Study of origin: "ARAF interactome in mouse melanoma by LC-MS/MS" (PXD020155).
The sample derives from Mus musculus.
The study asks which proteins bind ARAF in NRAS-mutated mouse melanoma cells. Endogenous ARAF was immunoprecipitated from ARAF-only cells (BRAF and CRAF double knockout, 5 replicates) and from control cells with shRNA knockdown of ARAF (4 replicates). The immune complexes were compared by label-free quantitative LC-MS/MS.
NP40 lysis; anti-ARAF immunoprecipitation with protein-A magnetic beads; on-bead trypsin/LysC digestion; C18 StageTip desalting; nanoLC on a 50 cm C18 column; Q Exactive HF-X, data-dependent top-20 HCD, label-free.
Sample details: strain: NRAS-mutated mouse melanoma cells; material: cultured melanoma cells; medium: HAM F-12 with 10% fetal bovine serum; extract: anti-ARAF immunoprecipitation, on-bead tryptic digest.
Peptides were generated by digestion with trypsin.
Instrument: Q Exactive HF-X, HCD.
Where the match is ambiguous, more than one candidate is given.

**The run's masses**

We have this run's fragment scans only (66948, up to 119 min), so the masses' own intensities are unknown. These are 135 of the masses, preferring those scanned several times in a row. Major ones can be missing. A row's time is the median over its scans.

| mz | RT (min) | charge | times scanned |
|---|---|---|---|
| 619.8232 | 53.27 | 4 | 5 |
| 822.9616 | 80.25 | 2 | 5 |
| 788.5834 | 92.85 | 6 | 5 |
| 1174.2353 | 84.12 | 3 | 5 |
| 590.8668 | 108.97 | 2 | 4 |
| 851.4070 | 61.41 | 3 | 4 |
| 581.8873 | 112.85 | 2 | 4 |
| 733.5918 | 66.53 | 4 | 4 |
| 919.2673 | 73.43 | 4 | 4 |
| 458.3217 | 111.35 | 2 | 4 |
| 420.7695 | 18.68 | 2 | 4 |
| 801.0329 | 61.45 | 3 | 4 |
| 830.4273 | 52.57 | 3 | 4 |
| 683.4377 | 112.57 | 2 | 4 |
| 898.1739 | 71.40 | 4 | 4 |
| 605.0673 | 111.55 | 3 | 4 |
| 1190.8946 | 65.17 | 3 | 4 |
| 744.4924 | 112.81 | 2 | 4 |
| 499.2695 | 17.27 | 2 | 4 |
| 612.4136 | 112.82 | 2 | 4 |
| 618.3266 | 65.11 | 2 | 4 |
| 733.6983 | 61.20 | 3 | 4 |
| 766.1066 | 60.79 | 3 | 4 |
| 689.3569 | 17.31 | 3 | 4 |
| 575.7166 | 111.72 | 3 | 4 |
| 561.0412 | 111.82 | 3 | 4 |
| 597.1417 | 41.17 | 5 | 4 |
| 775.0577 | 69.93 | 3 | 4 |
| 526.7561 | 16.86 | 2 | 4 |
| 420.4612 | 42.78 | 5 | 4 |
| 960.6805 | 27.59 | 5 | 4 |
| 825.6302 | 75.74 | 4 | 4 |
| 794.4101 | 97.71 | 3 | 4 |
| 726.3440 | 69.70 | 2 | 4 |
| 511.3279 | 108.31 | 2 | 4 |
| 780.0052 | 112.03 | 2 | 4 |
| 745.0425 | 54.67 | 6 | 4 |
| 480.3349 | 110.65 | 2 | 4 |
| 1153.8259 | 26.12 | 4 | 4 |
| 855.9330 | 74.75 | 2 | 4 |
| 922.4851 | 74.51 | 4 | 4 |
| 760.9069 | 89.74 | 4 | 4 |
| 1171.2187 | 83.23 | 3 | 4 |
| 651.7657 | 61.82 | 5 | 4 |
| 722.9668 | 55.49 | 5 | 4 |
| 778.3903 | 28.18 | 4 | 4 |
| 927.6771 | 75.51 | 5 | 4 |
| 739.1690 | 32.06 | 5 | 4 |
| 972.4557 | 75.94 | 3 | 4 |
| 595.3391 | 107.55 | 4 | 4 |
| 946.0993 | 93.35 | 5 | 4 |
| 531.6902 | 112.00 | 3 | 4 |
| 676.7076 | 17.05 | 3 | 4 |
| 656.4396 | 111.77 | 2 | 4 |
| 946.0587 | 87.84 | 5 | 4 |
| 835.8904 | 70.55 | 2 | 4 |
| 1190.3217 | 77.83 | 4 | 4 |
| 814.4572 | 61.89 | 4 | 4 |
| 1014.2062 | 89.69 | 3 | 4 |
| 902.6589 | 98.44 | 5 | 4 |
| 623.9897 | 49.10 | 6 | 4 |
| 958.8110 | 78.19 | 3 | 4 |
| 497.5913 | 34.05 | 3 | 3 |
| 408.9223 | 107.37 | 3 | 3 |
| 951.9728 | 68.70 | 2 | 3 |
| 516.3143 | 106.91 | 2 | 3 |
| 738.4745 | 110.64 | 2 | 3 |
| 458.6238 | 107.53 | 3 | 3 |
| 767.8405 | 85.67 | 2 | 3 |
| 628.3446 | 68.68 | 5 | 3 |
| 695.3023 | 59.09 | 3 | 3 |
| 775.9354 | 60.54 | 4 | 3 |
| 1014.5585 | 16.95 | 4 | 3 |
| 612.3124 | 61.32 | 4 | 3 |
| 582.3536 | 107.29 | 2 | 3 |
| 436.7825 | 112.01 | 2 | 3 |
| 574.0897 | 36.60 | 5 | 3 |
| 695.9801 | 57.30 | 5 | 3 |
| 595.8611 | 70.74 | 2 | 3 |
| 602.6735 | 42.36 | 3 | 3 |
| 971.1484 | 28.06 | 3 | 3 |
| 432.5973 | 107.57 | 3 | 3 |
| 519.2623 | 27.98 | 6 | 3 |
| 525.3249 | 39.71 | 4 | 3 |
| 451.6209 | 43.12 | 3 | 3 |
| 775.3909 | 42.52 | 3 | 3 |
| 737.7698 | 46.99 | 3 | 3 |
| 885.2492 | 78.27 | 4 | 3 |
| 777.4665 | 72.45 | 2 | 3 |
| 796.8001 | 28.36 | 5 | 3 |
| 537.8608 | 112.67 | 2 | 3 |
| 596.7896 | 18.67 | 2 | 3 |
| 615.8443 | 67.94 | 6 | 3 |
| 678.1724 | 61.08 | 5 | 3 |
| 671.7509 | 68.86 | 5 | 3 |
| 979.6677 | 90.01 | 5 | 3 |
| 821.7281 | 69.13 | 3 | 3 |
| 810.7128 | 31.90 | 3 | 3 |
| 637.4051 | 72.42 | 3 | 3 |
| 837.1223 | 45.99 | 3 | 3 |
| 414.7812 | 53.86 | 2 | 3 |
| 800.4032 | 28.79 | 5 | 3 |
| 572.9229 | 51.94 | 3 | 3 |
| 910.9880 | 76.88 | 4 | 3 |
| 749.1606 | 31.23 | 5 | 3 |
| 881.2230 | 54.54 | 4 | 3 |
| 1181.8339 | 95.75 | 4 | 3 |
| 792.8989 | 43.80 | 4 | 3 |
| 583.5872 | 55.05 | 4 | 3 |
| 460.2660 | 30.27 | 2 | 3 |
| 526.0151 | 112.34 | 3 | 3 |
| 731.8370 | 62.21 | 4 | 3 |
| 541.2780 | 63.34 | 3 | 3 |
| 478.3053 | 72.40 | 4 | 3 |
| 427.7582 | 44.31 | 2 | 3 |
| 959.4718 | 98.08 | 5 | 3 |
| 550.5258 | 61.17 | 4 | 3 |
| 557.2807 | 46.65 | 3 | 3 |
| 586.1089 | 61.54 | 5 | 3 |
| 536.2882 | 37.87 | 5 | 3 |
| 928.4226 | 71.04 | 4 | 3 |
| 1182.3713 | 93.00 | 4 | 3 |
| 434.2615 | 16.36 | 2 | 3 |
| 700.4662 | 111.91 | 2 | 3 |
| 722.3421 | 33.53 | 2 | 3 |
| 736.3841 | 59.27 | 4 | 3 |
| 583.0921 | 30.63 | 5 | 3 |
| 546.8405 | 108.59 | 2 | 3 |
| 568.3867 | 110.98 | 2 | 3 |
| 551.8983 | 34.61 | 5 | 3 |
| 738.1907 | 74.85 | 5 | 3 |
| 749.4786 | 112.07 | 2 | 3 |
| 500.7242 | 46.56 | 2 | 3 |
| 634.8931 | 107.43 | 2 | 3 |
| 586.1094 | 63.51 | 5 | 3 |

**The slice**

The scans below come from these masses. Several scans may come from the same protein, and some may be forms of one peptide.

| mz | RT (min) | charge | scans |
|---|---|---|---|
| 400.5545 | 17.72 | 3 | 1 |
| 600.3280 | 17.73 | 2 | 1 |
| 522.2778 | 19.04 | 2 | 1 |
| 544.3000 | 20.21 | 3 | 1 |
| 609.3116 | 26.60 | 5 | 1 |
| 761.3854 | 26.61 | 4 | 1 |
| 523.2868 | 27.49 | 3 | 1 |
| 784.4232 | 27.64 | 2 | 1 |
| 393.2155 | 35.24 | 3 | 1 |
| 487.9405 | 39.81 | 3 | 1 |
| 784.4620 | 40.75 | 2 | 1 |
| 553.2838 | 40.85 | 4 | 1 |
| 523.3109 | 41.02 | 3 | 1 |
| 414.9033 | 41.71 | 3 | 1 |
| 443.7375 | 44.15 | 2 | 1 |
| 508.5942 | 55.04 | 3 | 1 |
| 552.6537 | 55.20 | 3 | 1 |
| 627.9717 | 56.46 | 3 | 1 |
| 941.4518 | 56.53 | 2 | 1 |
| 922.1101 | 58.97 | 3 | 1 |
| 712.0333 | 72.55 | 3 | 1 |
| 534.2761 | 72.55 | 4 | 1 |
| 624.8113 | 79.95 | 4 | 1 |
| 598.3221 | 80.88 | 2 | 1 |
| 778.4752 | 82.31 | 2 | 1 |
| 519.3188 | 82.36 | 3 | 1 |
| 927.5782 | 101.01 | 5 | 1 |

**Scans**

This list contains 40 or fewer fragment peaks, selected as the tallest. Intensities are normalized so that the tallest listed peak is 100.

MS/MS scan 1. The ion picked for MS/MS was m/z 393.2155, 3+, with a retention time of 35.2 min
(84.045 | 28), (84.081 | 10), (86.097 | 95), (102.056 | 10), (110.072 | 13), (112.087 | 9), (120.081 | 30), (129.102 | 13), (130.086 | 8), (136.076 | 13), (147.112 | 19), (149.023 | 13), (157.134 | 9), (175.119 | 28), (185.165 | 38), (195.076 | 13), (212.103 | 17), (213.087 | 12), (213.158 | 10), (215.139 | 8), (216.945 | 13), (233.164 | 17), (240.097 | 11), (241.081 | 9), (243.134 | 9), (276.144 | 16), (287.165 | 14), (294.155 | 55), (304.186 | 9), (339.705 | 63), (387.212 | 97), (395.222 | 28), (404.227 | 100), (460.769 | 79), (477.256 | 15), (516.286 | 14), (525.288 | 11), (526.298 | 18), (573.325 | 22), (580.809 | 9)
Peptide candidates: {"QEIEALYRR": "99%"}
Interpreted peaks: 84.045: imm E-H2O | 86.097: imm L/I | 102.056: imm E | 112.087: imm R-NH3 | 136.076: imm Y | 175.119: y(1) | 215.139: int. EI-CO | 240.097: b(2)-H2O | 241.081: b(2)-NH3 | 243.134: int. EI | 304.186: y(4)++ | 339.705: y(5)++ | 387.212: parent-H2O+++ | 395.222: y(6)-H2O++ | 404.227: y(6)++ | 460.769: y(7)++ | 477.256: y(3)-NH3 | 516.286: y(8)-H2O++ | 525.288: y(8)++

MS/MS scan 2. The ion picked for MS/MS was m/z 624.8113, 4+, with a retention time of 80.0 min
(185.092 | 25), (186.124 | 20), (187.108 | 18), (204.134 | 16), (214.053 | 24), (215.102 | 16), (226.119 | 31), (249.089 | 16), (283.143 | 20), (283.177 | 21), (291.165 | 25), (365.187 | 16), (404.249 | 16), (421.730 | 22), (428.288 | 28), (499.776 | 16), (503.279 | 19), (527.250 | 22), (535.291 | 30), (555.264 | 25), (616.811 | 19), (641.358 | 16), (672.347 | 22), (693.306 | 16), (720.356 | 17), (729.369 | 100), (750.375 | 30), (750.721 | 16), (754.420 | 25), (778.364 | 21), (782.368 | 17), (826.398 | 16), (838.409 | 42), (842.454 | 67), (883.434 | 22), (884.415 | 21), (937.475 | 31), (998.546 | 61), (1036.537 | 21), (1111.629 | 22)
Peptide candidates: {"TM[Oxidation]DADHSKSPEGLLGVLGHMLSGK": "99%"}
Interpreted peaks: 185.092: b(2)-CH4SO | 186.124: y(2)-H2O | 187.108: y(2)-NH3 | 204.134: y(2) | 249.089: b(2) | 291.165: y(3) | 365.187: y(7)++ | 404.249: y(4) | 421.730: y(8)++ | 499.776: y(10)++ | 503.279: y(15)+++ | 535.291: y(5) | 672.347: y(6) | 693.306: b(13)++ | 729.369: y(7) | 754.420: y(15)++ | 778.364: b(15)++ | 842.454: y(8) | 998.546: y(10) | 1111.629: y(11)

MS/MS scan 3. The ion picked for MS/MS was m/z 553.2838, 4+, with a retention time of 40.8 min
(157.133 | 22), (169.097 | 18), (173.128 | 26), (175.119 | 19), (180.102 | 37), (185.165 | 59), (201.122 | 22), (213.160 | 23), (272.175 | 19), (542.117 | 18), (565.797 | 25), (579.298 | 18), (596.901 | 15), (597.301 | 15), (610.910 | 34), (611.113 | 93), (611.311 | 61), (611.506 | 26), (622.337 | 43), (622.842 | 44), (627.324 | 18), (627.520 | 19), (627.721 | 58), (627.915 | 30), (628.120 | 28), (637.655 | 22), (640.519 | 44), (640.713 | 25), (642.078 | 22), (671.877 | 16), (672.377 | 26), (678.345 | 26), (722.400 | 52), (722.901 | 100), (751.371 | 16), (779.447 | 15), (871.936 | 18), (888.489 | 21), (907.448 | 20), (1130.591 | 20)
Peptide candidates: {"IWPALQSQEPKDSGSPDKAR": "90%"}
Interpreted peaks: 175.119: y(1) | 272.175: a(2) | 579.298: y(11)++ | 637.655: y(18)+++ | 751.371: y(14)++ | 871.936: y(16)++ | 907.448: y(17)++

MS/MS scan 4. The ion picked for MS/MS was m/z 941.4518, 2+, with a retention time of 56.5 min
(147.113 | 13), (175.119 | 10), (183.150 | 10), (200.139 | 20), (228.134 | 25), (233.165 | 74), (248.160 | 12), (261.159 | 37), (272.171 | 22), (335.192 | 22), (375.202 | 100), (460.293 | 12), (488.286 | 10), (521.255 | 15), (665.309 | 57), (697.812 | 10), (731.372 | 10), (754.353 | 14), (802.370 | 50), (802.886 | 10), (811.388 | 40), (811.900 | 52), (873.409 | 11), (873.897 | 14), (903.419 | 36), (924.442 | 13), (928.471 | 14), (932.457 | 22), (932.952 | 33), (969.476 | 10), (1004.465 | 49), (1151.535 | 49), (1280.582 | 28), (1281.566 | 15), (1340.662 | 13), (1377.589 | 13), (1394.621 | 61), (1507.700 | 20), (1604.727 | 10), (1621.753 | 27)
Peptide candidates: {"FINLNEFTTHGSGESTK": "99%"}
Interpreted peaks: 147.113: y(1) | 200.139: int. IN-CO | 228.134: int. IN | 233.165: a(2) | 248.160: y(2) | 261.159: b(2) | 335.192: y(3) | 375.202: b(3) | 460.293: a(4) | 488.286: b(4) | 521.255: y(5) | 665.309: y(7) | 697.812: y(13)++ | 731.372: b(6) | 754.353: y(14)++ | 802.370: y(8) | 903.419: y(9) | 932.457: parent-H2O++ | 932.952: parent-H2O++ isotope | 1004.465: y(10) | 1151.535: y(11) | 1280.582: y(12) | 1377.589: y(13)-NH3 | 1394.621: y(13) | 1507.700: y(14) | 1604.727: y(15)-NH3 | 1621.753: y(15)

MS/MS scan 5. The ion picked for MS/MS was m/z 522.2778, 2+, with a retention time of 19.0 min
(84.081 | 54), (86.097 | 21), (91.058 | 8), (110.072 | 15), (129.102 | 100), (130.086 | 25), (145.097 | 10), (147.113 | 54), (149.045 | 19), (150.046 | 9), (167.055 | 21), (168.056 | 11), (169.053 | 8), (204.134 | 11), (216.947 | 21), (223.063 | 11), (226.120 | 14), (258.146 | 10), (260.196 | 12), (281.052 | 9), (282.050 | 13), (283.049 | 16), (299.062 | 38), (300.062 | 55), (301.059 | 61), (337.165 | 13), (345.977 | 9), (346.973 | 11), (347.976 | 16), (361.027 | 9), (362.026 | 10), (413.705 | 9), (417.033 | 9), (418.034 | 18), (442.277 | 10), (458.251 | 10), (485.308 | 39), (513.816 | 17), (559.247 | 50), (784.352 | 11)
Peptide candidates: {"TADRDPQLK": "55%", "something unlisted": "45%"}
Interpreted peaks: 84.081: imm K-NH3 | 86.097: imm L/I | 129.102: y(1)-H2O | 130.086: y(1)-NH3 | 145.097: a(2) | 147.113: y(1) | 260.196: y(2) | 485.308: y(4) | 559.247: b(5) | 784.352: b(7)

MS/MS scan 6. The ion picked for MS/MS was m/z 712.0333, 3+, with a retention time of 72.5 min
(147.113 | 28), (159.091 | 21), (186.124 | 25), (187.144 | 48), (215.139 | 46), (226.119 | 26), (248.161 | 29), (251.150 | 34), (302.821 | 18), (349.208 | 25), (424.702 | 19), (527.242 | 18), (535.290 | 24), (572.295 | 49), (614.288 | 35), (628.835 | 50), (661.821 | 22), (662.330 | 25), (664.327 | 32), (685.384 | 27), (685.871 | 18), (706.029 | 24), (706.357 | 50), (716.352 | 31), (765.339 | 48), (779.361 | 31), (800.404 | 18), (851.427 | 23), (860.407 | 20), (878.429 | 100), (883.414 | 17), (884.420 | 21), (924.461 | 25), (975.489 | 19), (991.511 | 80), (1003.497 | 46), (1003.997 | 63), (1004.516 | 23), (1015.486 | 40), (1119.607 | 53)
Peptide candidates: {"KGTFTDDLHKLVDEWTTK": "99%"}
Interpreted peaks: 147.113: y(1) | 159.091: imm W | 186.124: b(2) | 248.161: y(2) | 251.150: int. LH | 349.208: y(3) | 535.290: b(5) | 572.295: b(10)++ | 628.835: b(11)++ | 664.327: y(5) | 685.384: y(11)++ | 706.029: parent-H2O+++ | 706.357: parent-NH3+++ | 765.339: b(7) | 779.361: y(6) | 800.404: b(14)++ | 860.407: b(8)-H2O | 878.429: b(8) | 924.461: y(15)++ | 991.511: y(8) | 1003.497: y(17)++ | 1003.997: y(17)++ isotope | 1015.486: b(9) | 1119.607: y(9)

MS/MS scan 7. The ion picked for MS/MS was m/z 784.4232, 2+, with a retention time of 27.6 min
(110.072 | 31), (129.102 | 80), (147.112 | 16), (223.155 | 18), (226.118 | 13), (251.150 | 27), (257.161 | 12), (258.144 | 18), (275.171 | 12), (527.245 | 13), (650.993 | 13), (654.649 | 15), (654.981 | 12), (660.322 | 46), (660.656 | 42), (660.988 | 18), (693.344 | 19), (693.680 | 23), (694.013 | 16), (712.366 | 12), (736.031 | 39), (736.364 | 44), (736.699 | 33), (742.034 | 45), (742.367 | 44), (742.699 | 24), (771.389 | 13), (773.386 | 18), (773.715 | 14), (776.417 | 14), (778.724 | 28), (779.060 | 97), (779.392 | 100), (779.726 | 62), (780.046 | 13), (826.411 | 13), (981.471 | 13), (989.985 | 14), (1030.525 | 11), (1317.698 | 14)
Peptide candidates: {"HLKEISELQSQQK": "90%"}
Interpreted peaks: 110.072: imm H | 129.102: y(1)-H2O | 147.112: y(1) | 223.155: a(2) | 251.150: b(2) | 257.161: y(2)-H2O | 258.144: y(2)-NH3 | 275.171: y(2) | 1317.698: y(11)

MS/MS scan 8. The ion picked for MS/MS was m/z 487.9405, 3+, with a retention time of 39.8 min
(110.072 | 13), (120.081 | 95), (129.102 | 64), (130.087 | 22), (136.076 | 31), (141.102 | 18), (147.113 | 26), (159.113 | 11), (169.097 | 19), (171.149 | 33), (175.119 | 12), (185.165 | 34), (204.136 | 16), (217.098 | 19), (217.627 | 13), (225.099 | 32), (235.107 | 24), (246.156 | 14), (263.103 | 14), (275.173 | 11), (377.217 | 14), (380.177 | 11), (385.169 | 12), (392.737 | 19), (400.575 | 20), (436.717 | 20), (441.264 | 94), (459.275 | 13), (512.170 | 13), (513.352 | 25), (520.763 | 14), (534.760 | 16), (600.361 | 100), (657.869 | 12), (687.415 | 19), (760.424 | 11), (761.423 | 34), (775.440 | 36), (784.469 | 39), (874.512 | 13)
Peptide candidates: {"FDPVRVDITSKGK": "90%"}
Interpreted peaks: 120.081: imm F | 129.102: y(1)-H2O | 130.087: y(1)-NH3 | 147.113: y(1) | 204.136: y(2) | 235.107: a(2) | 263.103: b(2) | 400.575: y(11)+++ | 600.361: y(11)++ | 657.869: y(12)++

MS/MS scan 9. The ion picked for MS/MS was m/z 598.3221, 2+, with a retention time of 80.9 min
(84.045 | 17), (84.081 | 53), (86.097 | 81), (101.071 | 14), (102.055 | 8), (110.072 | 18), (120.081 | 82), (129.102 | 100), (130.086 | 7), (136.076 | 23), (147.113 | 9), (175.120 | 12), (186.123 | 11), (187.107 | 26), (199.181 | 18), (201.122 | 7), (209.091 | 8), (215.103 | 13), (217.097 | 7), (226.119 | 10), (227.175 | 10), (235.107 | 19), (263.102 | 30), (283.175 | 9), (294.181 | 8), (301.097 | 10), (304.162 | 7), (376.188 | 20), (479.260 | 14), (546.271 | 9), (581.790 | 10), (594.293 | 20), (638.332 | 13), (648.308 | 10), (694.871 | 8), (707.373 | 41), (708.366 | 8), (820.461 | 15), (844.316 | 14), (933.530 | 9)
Peptide candidates: {"FDLLLDGQFK": "99%"}
Interpreted peaks: 84.045: imm Q-NH3 | 84.081: imm K-NH3 | 86.097: imm L/I | 101.071: imm Q | 120.081: imm F | 129.102: y(1)-H2O | 130.086: y(1)-NH3 | 147.113: y(1) | 199.181: int. LL-CO | 227.175: int. LL | 235.107: a(2) | 263.102: b(2) | 294.181: y(2) | 376.188: b(3) | 479.260: y(4) | 594.293: y(5) | 707.373: y(6) | 820.461: y(7) | 933.530: y(8)

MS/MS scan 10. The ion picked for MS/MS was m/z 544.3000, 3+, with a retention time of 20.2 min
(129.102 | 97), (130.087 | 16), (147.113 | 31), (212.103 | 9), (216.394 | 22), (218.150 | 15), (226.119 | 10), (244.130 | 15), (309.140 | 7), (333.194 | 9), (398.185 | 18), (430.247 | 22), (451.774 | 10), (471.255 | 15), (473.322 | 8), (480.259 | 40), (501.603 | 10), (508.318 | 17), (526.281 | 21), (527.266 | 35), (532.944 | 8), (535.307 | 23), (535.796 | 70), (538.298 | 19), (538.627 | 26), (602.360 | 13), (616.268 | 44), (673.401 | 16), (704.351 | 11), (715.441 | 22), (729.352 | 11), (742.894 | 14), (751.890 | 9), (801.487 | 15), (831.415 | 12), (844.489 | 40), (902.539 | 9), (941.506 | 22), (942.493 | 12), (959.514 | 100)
Peptide candidates: not identified
A peptide near this m/z would explain some peaks: KDELERVAK, 2+, precursor 544.31. Ions: 147.113: y(1) | 218.150: y(2) | 244.130: b(2) | 473.322: y(4) | 602.360: y(5) | 844.489: y(7) | 941.506: b(8) | 959.514: y(8)

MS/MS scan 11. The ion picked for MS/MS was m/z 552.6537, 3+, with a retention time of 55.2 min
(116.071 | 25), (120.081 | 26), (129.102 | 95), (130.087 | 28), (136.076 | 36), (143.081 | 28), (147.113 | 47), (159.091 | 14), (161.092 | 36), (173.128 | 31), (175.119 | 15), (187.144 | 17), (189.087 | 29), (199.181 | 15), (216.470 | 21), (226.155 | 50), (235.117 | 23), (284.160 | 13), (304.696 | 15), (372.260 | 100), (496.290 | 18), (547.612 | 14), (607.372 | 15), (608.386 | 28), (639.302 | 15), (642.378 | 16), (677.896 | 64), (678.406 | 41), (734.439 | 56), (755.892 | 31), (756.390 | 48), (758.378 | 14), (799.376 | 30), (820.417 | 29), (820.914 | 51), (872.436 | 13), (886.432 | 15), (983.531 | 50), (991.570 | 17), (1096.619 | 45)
Peptide candidates: {"STIALRLWVEDPKK": "90%"}
Interpreted peaks: 129.102: y(1)-H2O | 130.087: y(1)-NH3 | 147.113: y(1) | 159.091: imm W | 161.092: a(2) | 189.087: b(2) | 284.160: b(3)-H2O | 372.260: y(3) | 642.378: y(10)++ | 677.896: y(11)++ | 734.439: y(12)++

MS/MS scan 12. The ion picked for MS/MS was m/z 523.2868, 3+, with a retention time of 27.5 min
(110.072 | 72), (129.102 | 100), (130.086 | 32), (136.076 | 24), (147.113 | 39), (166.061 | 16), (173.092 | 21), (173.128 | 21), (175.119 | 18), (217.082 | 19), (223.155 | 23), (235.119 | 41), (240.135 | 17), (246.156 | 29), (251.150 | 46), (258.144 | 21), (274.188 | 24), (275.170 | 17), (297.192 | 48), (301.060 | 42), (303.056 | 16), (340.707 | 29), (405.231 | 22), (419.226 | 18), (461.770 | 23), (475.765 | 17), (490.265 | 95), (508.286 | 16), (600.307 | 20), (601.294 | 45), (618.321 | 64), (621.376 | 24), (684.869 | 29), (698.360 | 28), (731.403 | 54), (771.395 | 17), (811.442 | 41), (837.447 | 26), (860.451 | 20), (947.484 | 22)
The same neutral mass as scan 7, at another charge and at about the same time. The peaks in common include that scan's b(2), y(1) and y(2).
Peptide candidates: {"HLKEISELQSQQK": "99%"}
Interpreted peaks: 110.072: imm H | 129.102: y(1)-H2O | 130.086: y(1)-NH3 | 147.113: y(1) | 217.082: int. SE | 223.155: a(2) | 251.150: b(2) | 258.144: y(2)-NH3 | 275.170: y(2) | 419.226: b(7)++ | 475.765: b(8)++ | 490.265: y(4) | 508.286: b(4) | 600.307: y(5)-H2O | 601.294: y(5)-NH3 | 618.321: y(5) | 621.376: b(5) | 731.403: y(6) | 837.447: b(7) | 860.451: y(7) | 947.484: y(8)

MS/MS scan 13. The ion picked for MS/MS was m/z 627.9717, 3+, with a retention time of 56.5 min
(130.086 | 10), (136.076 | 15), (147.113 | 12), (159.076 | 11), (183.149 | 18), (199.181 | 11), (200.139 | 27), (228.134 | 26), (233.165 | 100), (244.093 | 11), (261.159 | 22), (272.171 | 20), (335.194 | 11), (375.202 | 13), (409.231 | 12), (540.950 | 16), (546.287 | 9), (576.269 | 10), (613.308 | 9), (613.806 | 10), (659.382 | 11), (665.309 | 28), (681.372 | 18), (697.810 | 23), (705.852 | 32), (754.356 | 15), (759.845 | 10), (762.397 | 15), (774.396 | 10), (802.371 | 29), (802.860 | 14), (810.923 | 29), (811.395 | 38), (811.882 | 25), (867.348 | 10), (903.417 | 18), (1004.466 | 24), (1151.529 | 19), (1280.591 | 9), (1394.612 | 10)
The same neutral mass as scan 4, in a different charge state and at about the same time. Shared peaks include scan 4's y(8), y(9), y(10), y(11), y(12), y(13), y(13)++ and y(14)++.
Peptide candidates: {"FINLNEFTTHGSGESTK": "99%"}
Interpreted peaks: 130.086: y(1)-NH3 | 147.113: y(1) | 200.139: int. IN-CO | 228.134: int. IN | 233.165: a(2) | 244.093: int. NE | 261.159: b(2) | 335.194: y(3) | 375.202: b(3) | 576.269: y(11)++ | 665.309: y(7) | 697.810: y(13)++ | 754.356: y(14)++ | 802.371: y(8) | 802.860: y(15)-NH3++ | 903.417: y(9) | 1004.466: y(10) | 1151.529: y(11) | 1280.591: y(12) | 1394.612: y(13)

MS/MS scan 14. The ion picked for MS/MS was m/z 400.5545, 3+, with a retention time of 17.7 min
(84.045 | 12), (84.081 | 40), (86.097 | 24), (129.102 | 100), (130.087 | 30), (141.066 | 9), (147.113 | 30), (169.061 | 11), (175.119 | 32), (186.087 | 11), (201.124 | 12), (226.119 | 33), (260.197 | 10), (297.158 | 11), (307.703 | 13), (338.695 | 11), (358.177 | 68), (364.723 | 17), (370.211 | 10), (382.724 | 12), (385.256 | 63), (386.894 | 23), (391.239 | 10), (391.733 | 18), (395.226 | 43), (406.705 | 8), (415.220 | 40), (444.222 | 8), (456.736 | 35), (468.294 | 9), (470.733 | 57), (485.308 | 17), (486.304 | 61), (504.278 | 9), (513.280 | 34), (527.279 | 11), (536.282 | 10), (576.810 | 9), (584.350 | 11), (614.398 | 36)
Peptide candidates: {"RTADRDPQLK": "99%"}
Interpreted peaks: 84.045: imm Q-NH3 | 84.081: imm K-NH3 | 86.097: imm L/I | 129.102: y(1)-H2O | 130.087: y(1)-NH3 | 147.113: y(1) | 260.197: y(2) | 358.177: b(6)++ | 370.211: y(6)-NH3++ | 406.705: b(7)++ | 444.222: b(4) | 470.733: b(8)++ | 485.308: y(4) | 527.279: b(9)++

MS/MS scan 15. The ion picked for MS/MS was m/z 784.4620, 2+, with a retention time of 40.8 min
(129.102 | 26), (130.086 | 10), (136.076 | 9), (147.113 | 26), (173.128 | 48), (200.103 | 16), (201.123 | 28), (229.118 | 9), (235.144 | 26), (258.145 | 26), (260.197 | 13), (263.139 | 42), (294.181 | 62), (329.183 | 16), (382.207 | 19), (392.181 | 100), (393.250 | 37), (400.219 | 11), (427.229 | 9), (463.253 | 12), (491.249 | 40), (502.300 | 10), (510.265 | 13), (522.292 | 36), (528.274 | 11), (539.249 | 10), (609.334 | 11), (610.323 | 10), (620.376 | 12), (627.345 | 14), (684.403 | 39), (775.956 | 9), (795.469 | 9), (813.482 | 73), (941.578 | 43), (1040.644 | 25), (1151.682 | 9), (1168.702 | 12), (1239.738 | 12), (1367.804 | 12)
Peptide candidates: {"TVGAAQVKPTLNQLK": "99%"}
Interpreted peaks: 129.102: y(1)-H2O | 130.086: y(1)-NH3 | 147.113: y(1) | 173.128: a(2) | 200.103: int. AQ | 201.123: b(2) | 258.145: b(3) | 260.197: y(2) | 329.183: b(4) | 382.207: b(5)-H2O | 400.219: b(5) | 502.300: y(4) | 510.265: b(6)-H2O | 528.274: b(6) | 609.334: b(7)-H2O | 610.323: b(7)-NH3 | 620.376: y(11)++ | 627.345: b(7) | 684.403: y(13)++ | 775.956: parent-NH3++ | 795.469: y(7)-H2O | 813.482: y(7) | 941.578: y(8) | 1040.644: y(9) | 1151.682: y(10)-NH3 | 1168.702: y(10) | 1239.738: y(11) | 1367.804: y(13)

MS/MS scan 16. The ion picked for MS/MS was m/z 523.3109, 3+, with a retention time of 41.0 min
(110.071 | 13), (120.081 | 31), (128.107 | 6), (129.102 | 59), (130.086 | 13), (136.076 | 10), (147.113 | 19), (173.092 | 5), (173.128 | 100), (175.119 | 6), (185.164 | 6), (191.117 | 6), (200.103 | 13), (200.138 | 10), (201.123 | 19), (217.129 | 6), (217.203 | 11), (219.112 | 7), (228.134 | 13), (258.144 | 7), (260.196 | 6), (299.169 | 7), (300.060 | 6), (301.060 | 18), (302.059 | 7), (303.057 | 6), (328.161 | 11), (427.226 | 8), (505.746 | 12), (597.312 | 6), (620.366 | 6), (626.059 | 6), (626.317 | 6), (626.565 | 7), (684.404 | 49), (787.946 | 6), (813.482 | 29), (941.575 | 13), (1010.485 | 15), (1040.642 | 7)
Same neutral mass as scan 15, in a different charge state and at about the same time. Recurring here: scan 15's b(2), b(3), y(1), y(2), y(7), y(8), y(9) and y(13)++.
Peptide candidates: {"TVGAAQVKPTLNQLK": "99%"}
Interpreted peaks: 129.102: y(1)-H2O | 130.086: y(1)-NH3 | 147.113: y(1) | 173.128: a(2) | 200.103: int. AQ | 200.138: int. QV-CO | 201.123: b(2) | 228.134: int. QV | 258.144: b(3) | 260.196: y(2) | 299.169: int. AQV | 328.161: int. GAAQ | 684.404: y(13)++ | 813.482: y(7) | 941.575: y(8) | 1040.642: y(9)

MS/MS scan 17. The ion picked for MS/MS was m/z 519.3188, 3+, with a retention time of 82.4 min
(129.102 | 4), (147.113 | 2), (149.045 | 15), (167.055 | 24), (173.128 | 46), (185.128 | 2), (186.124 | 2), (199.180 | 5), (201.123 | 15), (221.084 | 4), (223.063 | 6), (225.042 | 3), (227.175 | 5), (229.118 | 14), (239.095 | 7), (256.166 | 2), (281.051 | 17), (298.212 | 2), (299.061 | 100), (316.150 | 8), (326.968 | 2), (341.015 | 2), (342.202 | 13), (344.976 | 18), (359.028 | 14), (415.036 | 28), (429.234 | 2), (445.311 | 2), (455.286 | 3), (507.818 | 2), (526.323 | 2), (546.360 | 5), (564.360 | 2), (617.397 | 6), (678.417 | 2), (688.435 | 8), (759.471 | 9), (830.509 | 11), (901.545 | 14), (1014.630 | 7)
Peptide candidates: {"SLDLLLAAAAATGKLK": "99%"}
Interpreted peaks: 129.102: y(1)-H2O | 147.113: y(1) | 173.128: a(2) | 201.123: b(2) | 256.166: int. LAA | 298.212: int. LLA | 316.150: b(3) | 342.202: int. LDL | 429.234: b(4) | 445.311: y(4) | 455.286: int. LDLL | 507.818: y(11)++ | 546.360: y(5) | 564.360: y(12)++ | 617.397: y(6) | 678.417: y(14)++ | 688.435: y(7) | 759.471: y(8) | 830.509: y(9) | 901.545: y(10) | 1014.630: y(11)

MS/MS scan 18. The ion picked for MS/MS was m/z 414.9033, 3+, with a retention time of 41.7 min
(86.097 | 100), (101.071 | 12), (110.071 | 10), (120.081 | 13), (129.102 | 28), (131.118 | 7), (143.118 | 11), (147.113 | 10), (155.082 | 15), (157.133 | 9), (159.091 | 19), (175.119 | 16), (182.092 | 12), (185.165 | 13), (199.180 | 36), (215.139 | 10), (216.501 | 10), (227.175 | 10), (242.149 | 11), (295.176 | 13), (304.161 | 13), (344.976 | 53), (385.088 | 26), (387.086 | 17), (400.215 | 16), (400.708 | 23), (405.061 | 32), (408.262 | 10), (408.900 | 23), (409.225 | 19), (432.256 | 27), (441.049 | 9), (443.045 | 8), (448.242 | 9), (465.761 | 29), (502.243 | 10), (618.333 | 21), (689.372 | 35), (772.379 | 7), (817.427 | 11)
Peptide candidates: {"QAILQAWKER": "99%"}
Interpreted peaks: 86.097: imm L/I | 101.071: a(1) | 159.091: imm W | 175.119: y(1) | 182.092: b(2)-H2O | 199.180: int. IL-CO | 227.175: int. IL | 242.149: int. LQ | 295.176: b(3)-H2O | 304.161: y(2) | 400.215: y(6)-H2O++ | 400.708: y(6)-NH3++ | 408.262: b(4)-H2O | 408.900: parent-H2O+++ | 432.256: y(3) | 465.761: y(7)++ | 618.333: y(4) | 689.372: y(5) | 817.427: y(6)

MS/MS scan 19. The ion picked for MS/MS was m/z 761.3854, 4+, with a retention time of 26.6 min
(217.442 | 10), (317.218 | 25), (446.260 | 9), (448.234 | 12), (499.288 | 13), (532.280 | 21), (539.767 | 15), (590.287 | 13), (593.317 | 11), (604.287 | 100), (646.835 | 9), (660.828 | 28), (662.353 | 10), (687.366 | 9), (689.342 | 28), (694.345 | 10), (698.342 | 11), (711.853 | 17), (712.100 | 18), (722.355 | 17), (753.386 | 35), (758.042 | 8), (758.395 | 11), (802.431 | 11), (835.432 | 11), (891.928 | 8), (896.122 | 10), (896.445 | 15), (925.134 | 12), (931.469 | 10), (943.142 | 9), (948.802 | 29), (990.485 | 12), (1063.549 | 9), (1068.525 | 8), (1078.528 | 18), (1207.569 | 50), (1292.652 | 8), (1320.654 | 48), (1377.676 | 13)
Peptide candidates: {"VVASSTGHLSDSSRGPPTKDPAHASTPPGTK": "90%"}
Interpreted peaks: 448.234: y(9)++ | 499.288: y(5) | 532.280: y(11)++ | 687.366: y(7) | 711.853: y(29)++++ | 712.100: y(29)++++ isotope | 758.395: y(8) | 896.122: y(27)+++ | 925.134: y(28)+++ | 948.802: y(29)+++ | 990.485: b(20)++ | 1063.549: y(11)

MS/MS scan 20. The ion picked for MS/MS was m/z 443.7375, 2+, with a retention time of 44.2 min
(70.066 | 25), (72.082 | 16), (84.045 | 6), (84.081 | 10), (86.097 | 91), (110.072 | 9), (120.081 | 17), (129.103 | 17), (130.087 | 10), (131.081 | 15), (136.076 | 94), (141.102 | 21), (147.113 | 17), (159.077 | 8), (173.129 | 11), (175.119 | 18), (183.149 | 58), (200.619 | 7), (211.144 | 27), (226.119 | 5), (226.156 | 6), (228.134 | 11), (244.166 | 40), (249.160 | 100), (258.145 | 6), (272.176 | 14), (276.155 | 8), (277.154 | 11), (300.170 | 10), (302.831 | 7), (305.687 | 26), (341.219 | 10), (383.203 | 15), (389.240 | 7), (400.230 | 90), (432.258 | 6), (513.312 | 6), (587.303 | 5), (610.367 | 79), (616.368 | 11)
Peptide candidates: {"LWVEDPK": "85%", "something unlisted": "15%"}
Interpreted peaks: 70.066: imm P | 72.082: imm V | 84.045: imm E-H2O | 84.081: imm K-NH3 | 86.097: imm L/I | 129.103: y(1)-H2O | 130.087: y(1)-NH3 | 147.113: y(1) | 226.156: y(2)-H2O | 244.166: y(2) | 272.176: a(2) | 300.170: b(2) | 587.303: y(5)

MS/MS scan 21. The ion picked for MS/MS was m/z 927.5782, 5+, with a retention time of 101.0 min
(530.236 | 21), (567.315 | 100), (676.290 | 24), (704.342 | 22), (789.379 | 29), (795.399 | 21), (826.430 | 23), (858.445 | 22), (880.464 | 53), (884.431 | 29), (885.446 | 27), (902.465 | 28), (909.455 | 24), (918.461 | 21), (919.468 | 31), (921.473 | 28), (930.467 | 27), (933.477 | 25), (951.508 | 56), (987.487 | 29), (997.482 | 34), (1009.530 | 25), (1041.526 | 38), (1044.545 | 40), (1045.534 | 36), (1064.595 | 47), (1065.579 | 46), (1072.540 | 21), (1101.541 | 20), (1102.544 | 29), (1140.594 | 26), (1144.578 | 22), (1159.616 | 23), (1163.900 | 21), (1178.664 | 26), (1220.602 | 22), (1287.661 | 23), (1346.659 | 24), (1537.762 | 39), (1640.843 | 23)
Peptide candidates: unknown

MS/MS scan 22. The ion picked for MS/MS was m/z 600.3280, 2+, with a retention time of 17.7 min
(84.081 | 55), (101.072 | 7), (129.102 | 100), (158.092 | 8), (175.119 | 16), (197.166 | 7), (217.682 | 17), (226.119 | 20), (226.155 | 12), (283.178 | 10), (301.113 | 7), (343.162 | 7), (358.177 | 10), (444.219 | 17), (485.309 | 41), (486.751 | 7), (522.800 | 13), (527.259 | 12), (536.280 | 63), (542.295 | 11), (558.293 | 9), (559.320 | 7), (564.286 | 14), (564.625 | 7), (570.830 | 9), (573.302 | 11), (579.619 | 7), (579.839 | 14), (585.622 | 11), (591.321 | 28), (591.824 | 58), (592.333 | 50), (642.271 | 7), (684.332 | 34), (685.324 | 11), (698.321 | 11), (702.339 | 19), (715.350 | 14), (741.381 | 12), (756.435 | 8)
The same neutral mass as scan 14, at another charge and at about the same time. Shared peaks include scan 14's b(4), b(6)++ and y(4).
Peptide candidates: {"RTADRDPQLK": "60%", "something unlisted": "40%"}
Interpreted peaks: 84.081: imm K-NH3 | 101.072: imm Q | 129.102: y(1)-H2O | 358.177: b(6)++ | 444.219: b(4) | 485.309: y(4) | 591.321: parent-H2O++ | 698.321: b(6)-NH3 | 715.350: b(6) | 756.435: y(6)

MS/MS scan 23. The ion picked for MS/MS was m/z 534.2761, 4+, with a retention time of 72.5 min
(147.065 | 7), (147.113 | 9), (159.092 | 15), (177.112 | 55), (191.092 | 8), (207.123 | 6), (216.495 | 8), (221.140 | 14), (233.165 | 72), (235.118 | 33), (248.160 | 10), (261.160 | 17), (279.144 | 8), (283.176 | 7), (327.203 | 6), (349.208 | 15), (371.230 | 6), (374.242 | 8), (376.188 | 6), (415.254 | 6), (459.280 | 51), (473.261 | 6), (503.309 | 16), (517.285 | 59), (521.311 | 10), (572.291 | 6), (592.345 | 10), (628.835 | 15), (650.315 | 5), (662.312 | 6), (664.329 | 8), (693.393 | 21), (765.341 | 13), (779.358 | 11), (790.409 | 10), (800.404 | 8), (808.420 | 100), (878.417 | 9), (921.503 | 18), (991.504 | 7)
Same neutral mass as scan 6, in a different charge state and at about the same time. The peaks in common include scan 6's b(11)++, b(14)++, y(1), y(2), y(3), y(5), y(6) and y(8).
Peptide candidates: {"KGTFTDDLHKLVDEWTTK": "99%"}
Interpreted peaks: 147.113: y(1) | 159.092: imm W | 248.160: y(2) | 349.208: y(3) | 572.291: b(10)++ | 628.835: b(11)++ | 650.315: b(6) | 664.329: y(5) | 765.341: b(7) | 779.358: y(6) | 800.404: b(14)++ | 878.417: b(8) | 991.504: y(8)
Probable co-eluting peptide: FLDTAFNLK, 2+, precursor 534.79. Ions: 261.160: b(2) | 374.242: y(3) | 376.188: b(3) | 521.311: y(4) | 592.345: y(5) | 693.393: y(6) | 808.420: y(7) | 921.503: y(8)

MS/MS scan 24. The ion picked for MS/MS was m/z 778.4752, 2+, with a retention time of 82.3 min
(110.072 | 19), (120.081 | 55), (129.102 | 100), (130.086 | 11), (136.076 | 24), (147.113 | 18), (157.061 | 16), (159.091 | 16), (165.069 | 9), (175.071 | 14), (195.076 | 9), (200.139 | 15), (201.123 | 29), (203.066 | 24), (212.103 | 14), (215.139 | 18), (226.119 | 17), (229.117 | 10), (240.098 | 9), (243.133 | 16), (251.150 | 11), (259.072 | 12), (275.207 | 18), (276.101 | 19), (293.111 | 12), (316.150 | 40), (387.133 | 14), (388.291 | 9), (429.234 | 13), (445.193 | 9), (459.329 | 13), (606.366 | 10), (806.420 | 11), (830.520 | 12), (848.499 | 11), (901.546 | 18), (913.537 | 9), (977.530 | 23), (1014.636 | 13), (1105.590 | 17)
The same neutral mass as scan 17, in a different charge state and at about the same time. Recurring here: scan 17's b(2), b(3), b(4), y(1), y(10) and y(11).
Peptide candidates: {"SLDLLLAAAAATGKLK": "98%"}
Interpreted peaks: 129.102: y(1)-H2O | 130.086: y(1)-NH3 | 147.113: y(1) | 201.123: b(2) | 316.150: b(3) | 388.291: y(3) | 429.234: b(4) | 901.546: y(10) | 1014.636: y(11)
Probable co-eluting peptide: SDLEM[Oxidation]QYETLQEELM[Oxidation]ALKK, 3+, precursor 777.71. Ions: 203.066: b(2) | 275.207: y(2) | 445.193: b(4) | 459.329: y(4) | 606.366: y(5) | 977.530: y(8) | 1105.590: y(9)

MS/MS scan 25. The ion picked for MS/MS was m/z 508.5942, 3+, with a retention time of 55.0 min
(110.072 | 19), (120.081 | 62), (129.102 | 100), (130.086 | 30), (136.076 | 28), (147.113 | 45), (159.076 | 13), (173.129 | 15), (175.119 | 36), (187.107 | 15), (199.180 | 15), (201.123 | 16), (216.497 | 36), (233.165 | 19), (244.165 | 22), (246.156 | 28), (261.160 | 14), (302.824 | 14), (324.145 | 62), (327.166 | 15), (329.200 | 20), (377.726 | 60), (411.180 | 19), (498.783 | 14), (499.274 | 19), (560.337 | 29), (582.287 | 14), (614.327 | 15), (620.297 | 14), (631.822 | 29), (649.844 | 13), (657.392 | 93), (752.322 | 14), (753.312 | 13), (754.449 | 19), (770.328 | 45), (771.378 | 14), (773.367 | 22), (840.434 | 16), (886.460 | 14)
Peptide candidates: {"WHSLMDPPGTALAK": "90%"}
Interpreted peaks: 110.072: imm H | 129.102: y(1)-H2O | 130.086: y(1)-NH3 | 147.113: y(1) | 159.076: int. GT | 201.123: y(2)-NH3 | 324.145: b(2) | 327.166: int. PGTA | 329.200: y(7)++ | 377.726: y(8)++ | 411.180: b(3) | 560.337: y(6) | 657.392: y(7) | 752.322: b(6)-H2O | 754.449: y(8) | 770.328: b(6)

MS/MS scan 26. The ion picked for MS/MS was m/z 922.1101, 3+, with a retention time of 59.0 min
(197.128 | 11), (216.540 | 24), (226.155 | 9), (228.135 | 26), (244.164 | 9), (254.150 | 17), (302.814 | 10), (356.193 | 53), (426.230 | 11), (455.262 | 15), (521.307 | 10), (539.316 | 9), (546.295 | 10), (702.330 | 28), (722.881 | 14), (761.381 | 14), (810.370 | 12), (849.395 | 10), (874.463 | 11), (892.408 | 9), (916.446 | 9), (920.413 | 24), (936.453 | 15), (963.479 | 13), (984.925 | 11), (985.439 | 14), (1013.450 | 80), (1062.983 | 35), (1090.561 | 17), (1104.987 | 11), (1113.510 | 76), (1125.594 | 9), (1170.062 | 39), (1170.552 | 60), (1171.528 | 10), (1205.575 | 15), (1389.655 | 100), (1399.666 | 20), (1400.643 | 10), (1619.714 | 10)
Peptide candidates: {"ATGPVLTVGEGYGYGHDSELSQASAAAR": "90%"}
Interpreted peaks: 197.128: int. PV | 254.150: int. GPV | 426.230: b(5) | 521.307: b(6)-H2O | 539.316: b(6) | 546.295: y(6) | 761.381: y(8) | 810.370: y(16)++ | 874.463: y(9) | 916.446: parent-NH3+++ | 920.413: y(18)++ | 984.925: y(19)++ | 1013.450: y(20)++ | 1062.983: y(21)++ | 1090.561: y(11) | 1104.987: y(22)-NH3++ | 1113.510: y(22)++ | 1170.062: y(23)++ | 1205.575: y(12) | 1399.666: y(14) | 1619.714: y(16)

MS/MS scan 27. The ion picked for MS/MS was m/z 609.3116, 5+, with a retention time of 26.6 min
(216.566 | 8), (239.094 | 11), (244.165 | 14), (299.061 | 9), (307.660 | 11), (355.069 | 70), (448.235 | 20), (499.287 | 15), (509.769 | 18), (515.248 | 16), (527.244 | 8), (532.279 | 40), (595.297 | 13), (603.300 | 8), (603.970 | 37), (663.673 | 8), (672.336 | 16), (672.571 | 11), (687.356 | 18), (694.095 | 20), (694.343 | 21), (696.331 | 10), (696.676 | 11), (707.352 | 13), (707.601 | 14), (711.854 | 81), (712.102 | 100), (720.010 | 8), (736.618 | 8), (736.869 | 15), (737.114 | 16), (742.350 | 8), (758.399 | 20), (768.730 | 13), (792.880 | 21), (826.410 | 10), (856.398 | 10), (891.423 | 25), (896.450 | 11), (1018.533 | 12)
Same neutral mass as scan 19, in a different charge state and at about the same time. Shared peaks include scan 19's y(5), y(7), y(8), y(9)++ and y(11)++.
Peptide candidates: {"VVASSTGHLSDSSRGPPTKDPAHASTPPGTK": "60%", "something unlisted": "40%"}
Interpreted peaks: 448.235: y(9)++ | 499.287: y(5) | 532.279: y(11)++ | 663.673: y(20)+++ | 687.356: y(7) | 758.399: y(8) | 768.730: y(23)+++

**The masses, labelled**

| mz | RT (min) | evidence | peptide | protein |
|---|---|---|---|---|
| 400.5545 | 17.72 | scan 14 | RTADRDPQLK | Med24 |
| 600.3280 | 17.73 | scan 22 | RTADRDPQLK (uncertain) | Med24, if the peptide is right |
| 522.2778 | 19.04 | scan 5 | TADRDPQLK (uncertain) | Med24, if the peptide is right |
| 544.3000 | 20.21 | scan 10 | no label | - |
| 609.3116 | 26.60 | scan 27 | VVASSTGHLSDSSRGPPTKDPAHASTPPGTK (uncertain) | a variant or close relative of Wnk2, if the peptide is right |
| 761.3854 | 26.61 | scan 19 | VVASSTGHLSDSSRGPPTKDPAHASTPPGTK | a variant or close relative of Wnk2 |
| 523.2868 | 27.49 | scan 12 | HLKEISELQSQQK | Wnk2 |
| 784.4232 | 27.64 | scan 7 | HLKEISELQSQQK | Wnk2 |
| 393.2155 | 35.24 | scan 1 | QEIEALYRR | Wnk2 |
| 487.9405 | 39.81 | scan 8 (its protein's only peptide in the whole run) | FDPVRVDITSKGK | Emc7 (rests on one peptide) |
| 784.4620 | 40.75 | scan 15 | TVGAAQVKPTLNQLK | Wnk2 |
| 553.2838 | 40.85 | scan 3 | IWPALQSQEPKDSGSPDKAR | Wnk2 |
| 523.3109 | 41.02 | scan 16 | TVGAAQVKPTLNQLK | Wnk2 |
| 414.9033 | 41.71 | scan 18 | QAILQAWKER | Med24 |
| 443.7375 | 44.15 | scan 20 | LWVEDPK | Wnk2 (or a close relative) |
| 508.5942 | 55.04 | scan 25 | WHSLMDPPGTALAK | Med24 |
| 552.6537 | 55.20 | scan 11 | STIALRLWVEDPKK | Wnk2 |
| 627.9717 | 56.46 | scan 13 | FINLNEFTTHGSGESTK | Med24 |
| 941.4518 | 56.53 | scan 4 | FINLNEFTTHGSGESTK | Med24 |
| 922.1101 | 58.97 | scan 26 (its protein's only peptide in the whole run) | ATGPVLTVGEGYGYGHDSELSQASAAAR | RNA-binding protein 14 (F7BGR7) (rests on one peptide) |
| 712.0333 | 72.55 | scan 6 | KGTFTDDLHKLVDEWTTK | Wnk2 |
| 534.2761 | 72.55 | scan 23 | KGTFTDDLHKLVDEWTTK | Wnk2 |
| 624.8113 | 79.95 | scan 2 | TM[Oxidation]DADHSKSPEGLLGVLGHMLSGK | Med24 |
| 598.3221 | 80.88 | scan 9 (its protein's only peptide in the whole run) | FDLLLDGQFK | Lipt1 (rests on one peptide) |
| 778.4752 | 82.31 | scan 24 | SLDLLLAAAAATGKLK | Med24 |
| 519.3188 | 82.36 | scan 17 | SLDLLLAAAAATGKLK | Med24 |
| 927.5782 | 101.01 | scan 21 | no label | - |

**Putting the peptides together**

- Scans 1, 3, 6, 7, 11, 12, 15, 16, 19, 20 and 23: 8 peptides of Serine/threonine-protein kinase WNK2 (Wnk2, Q3UH66) or of its close relatives. Scan 27 may belong here too.
- Scans 2, 4, 13, 14, 17, 18, 24 and 25: 6 peptides of Mediator of RNA polymerase II transcription subunit 24 (Med24, Q99K74). These scans cover residues 8-17, 385-394, 421-460, 466-482 and 796-809 of its 987 residues. Scans 5 and 22 may belong here too.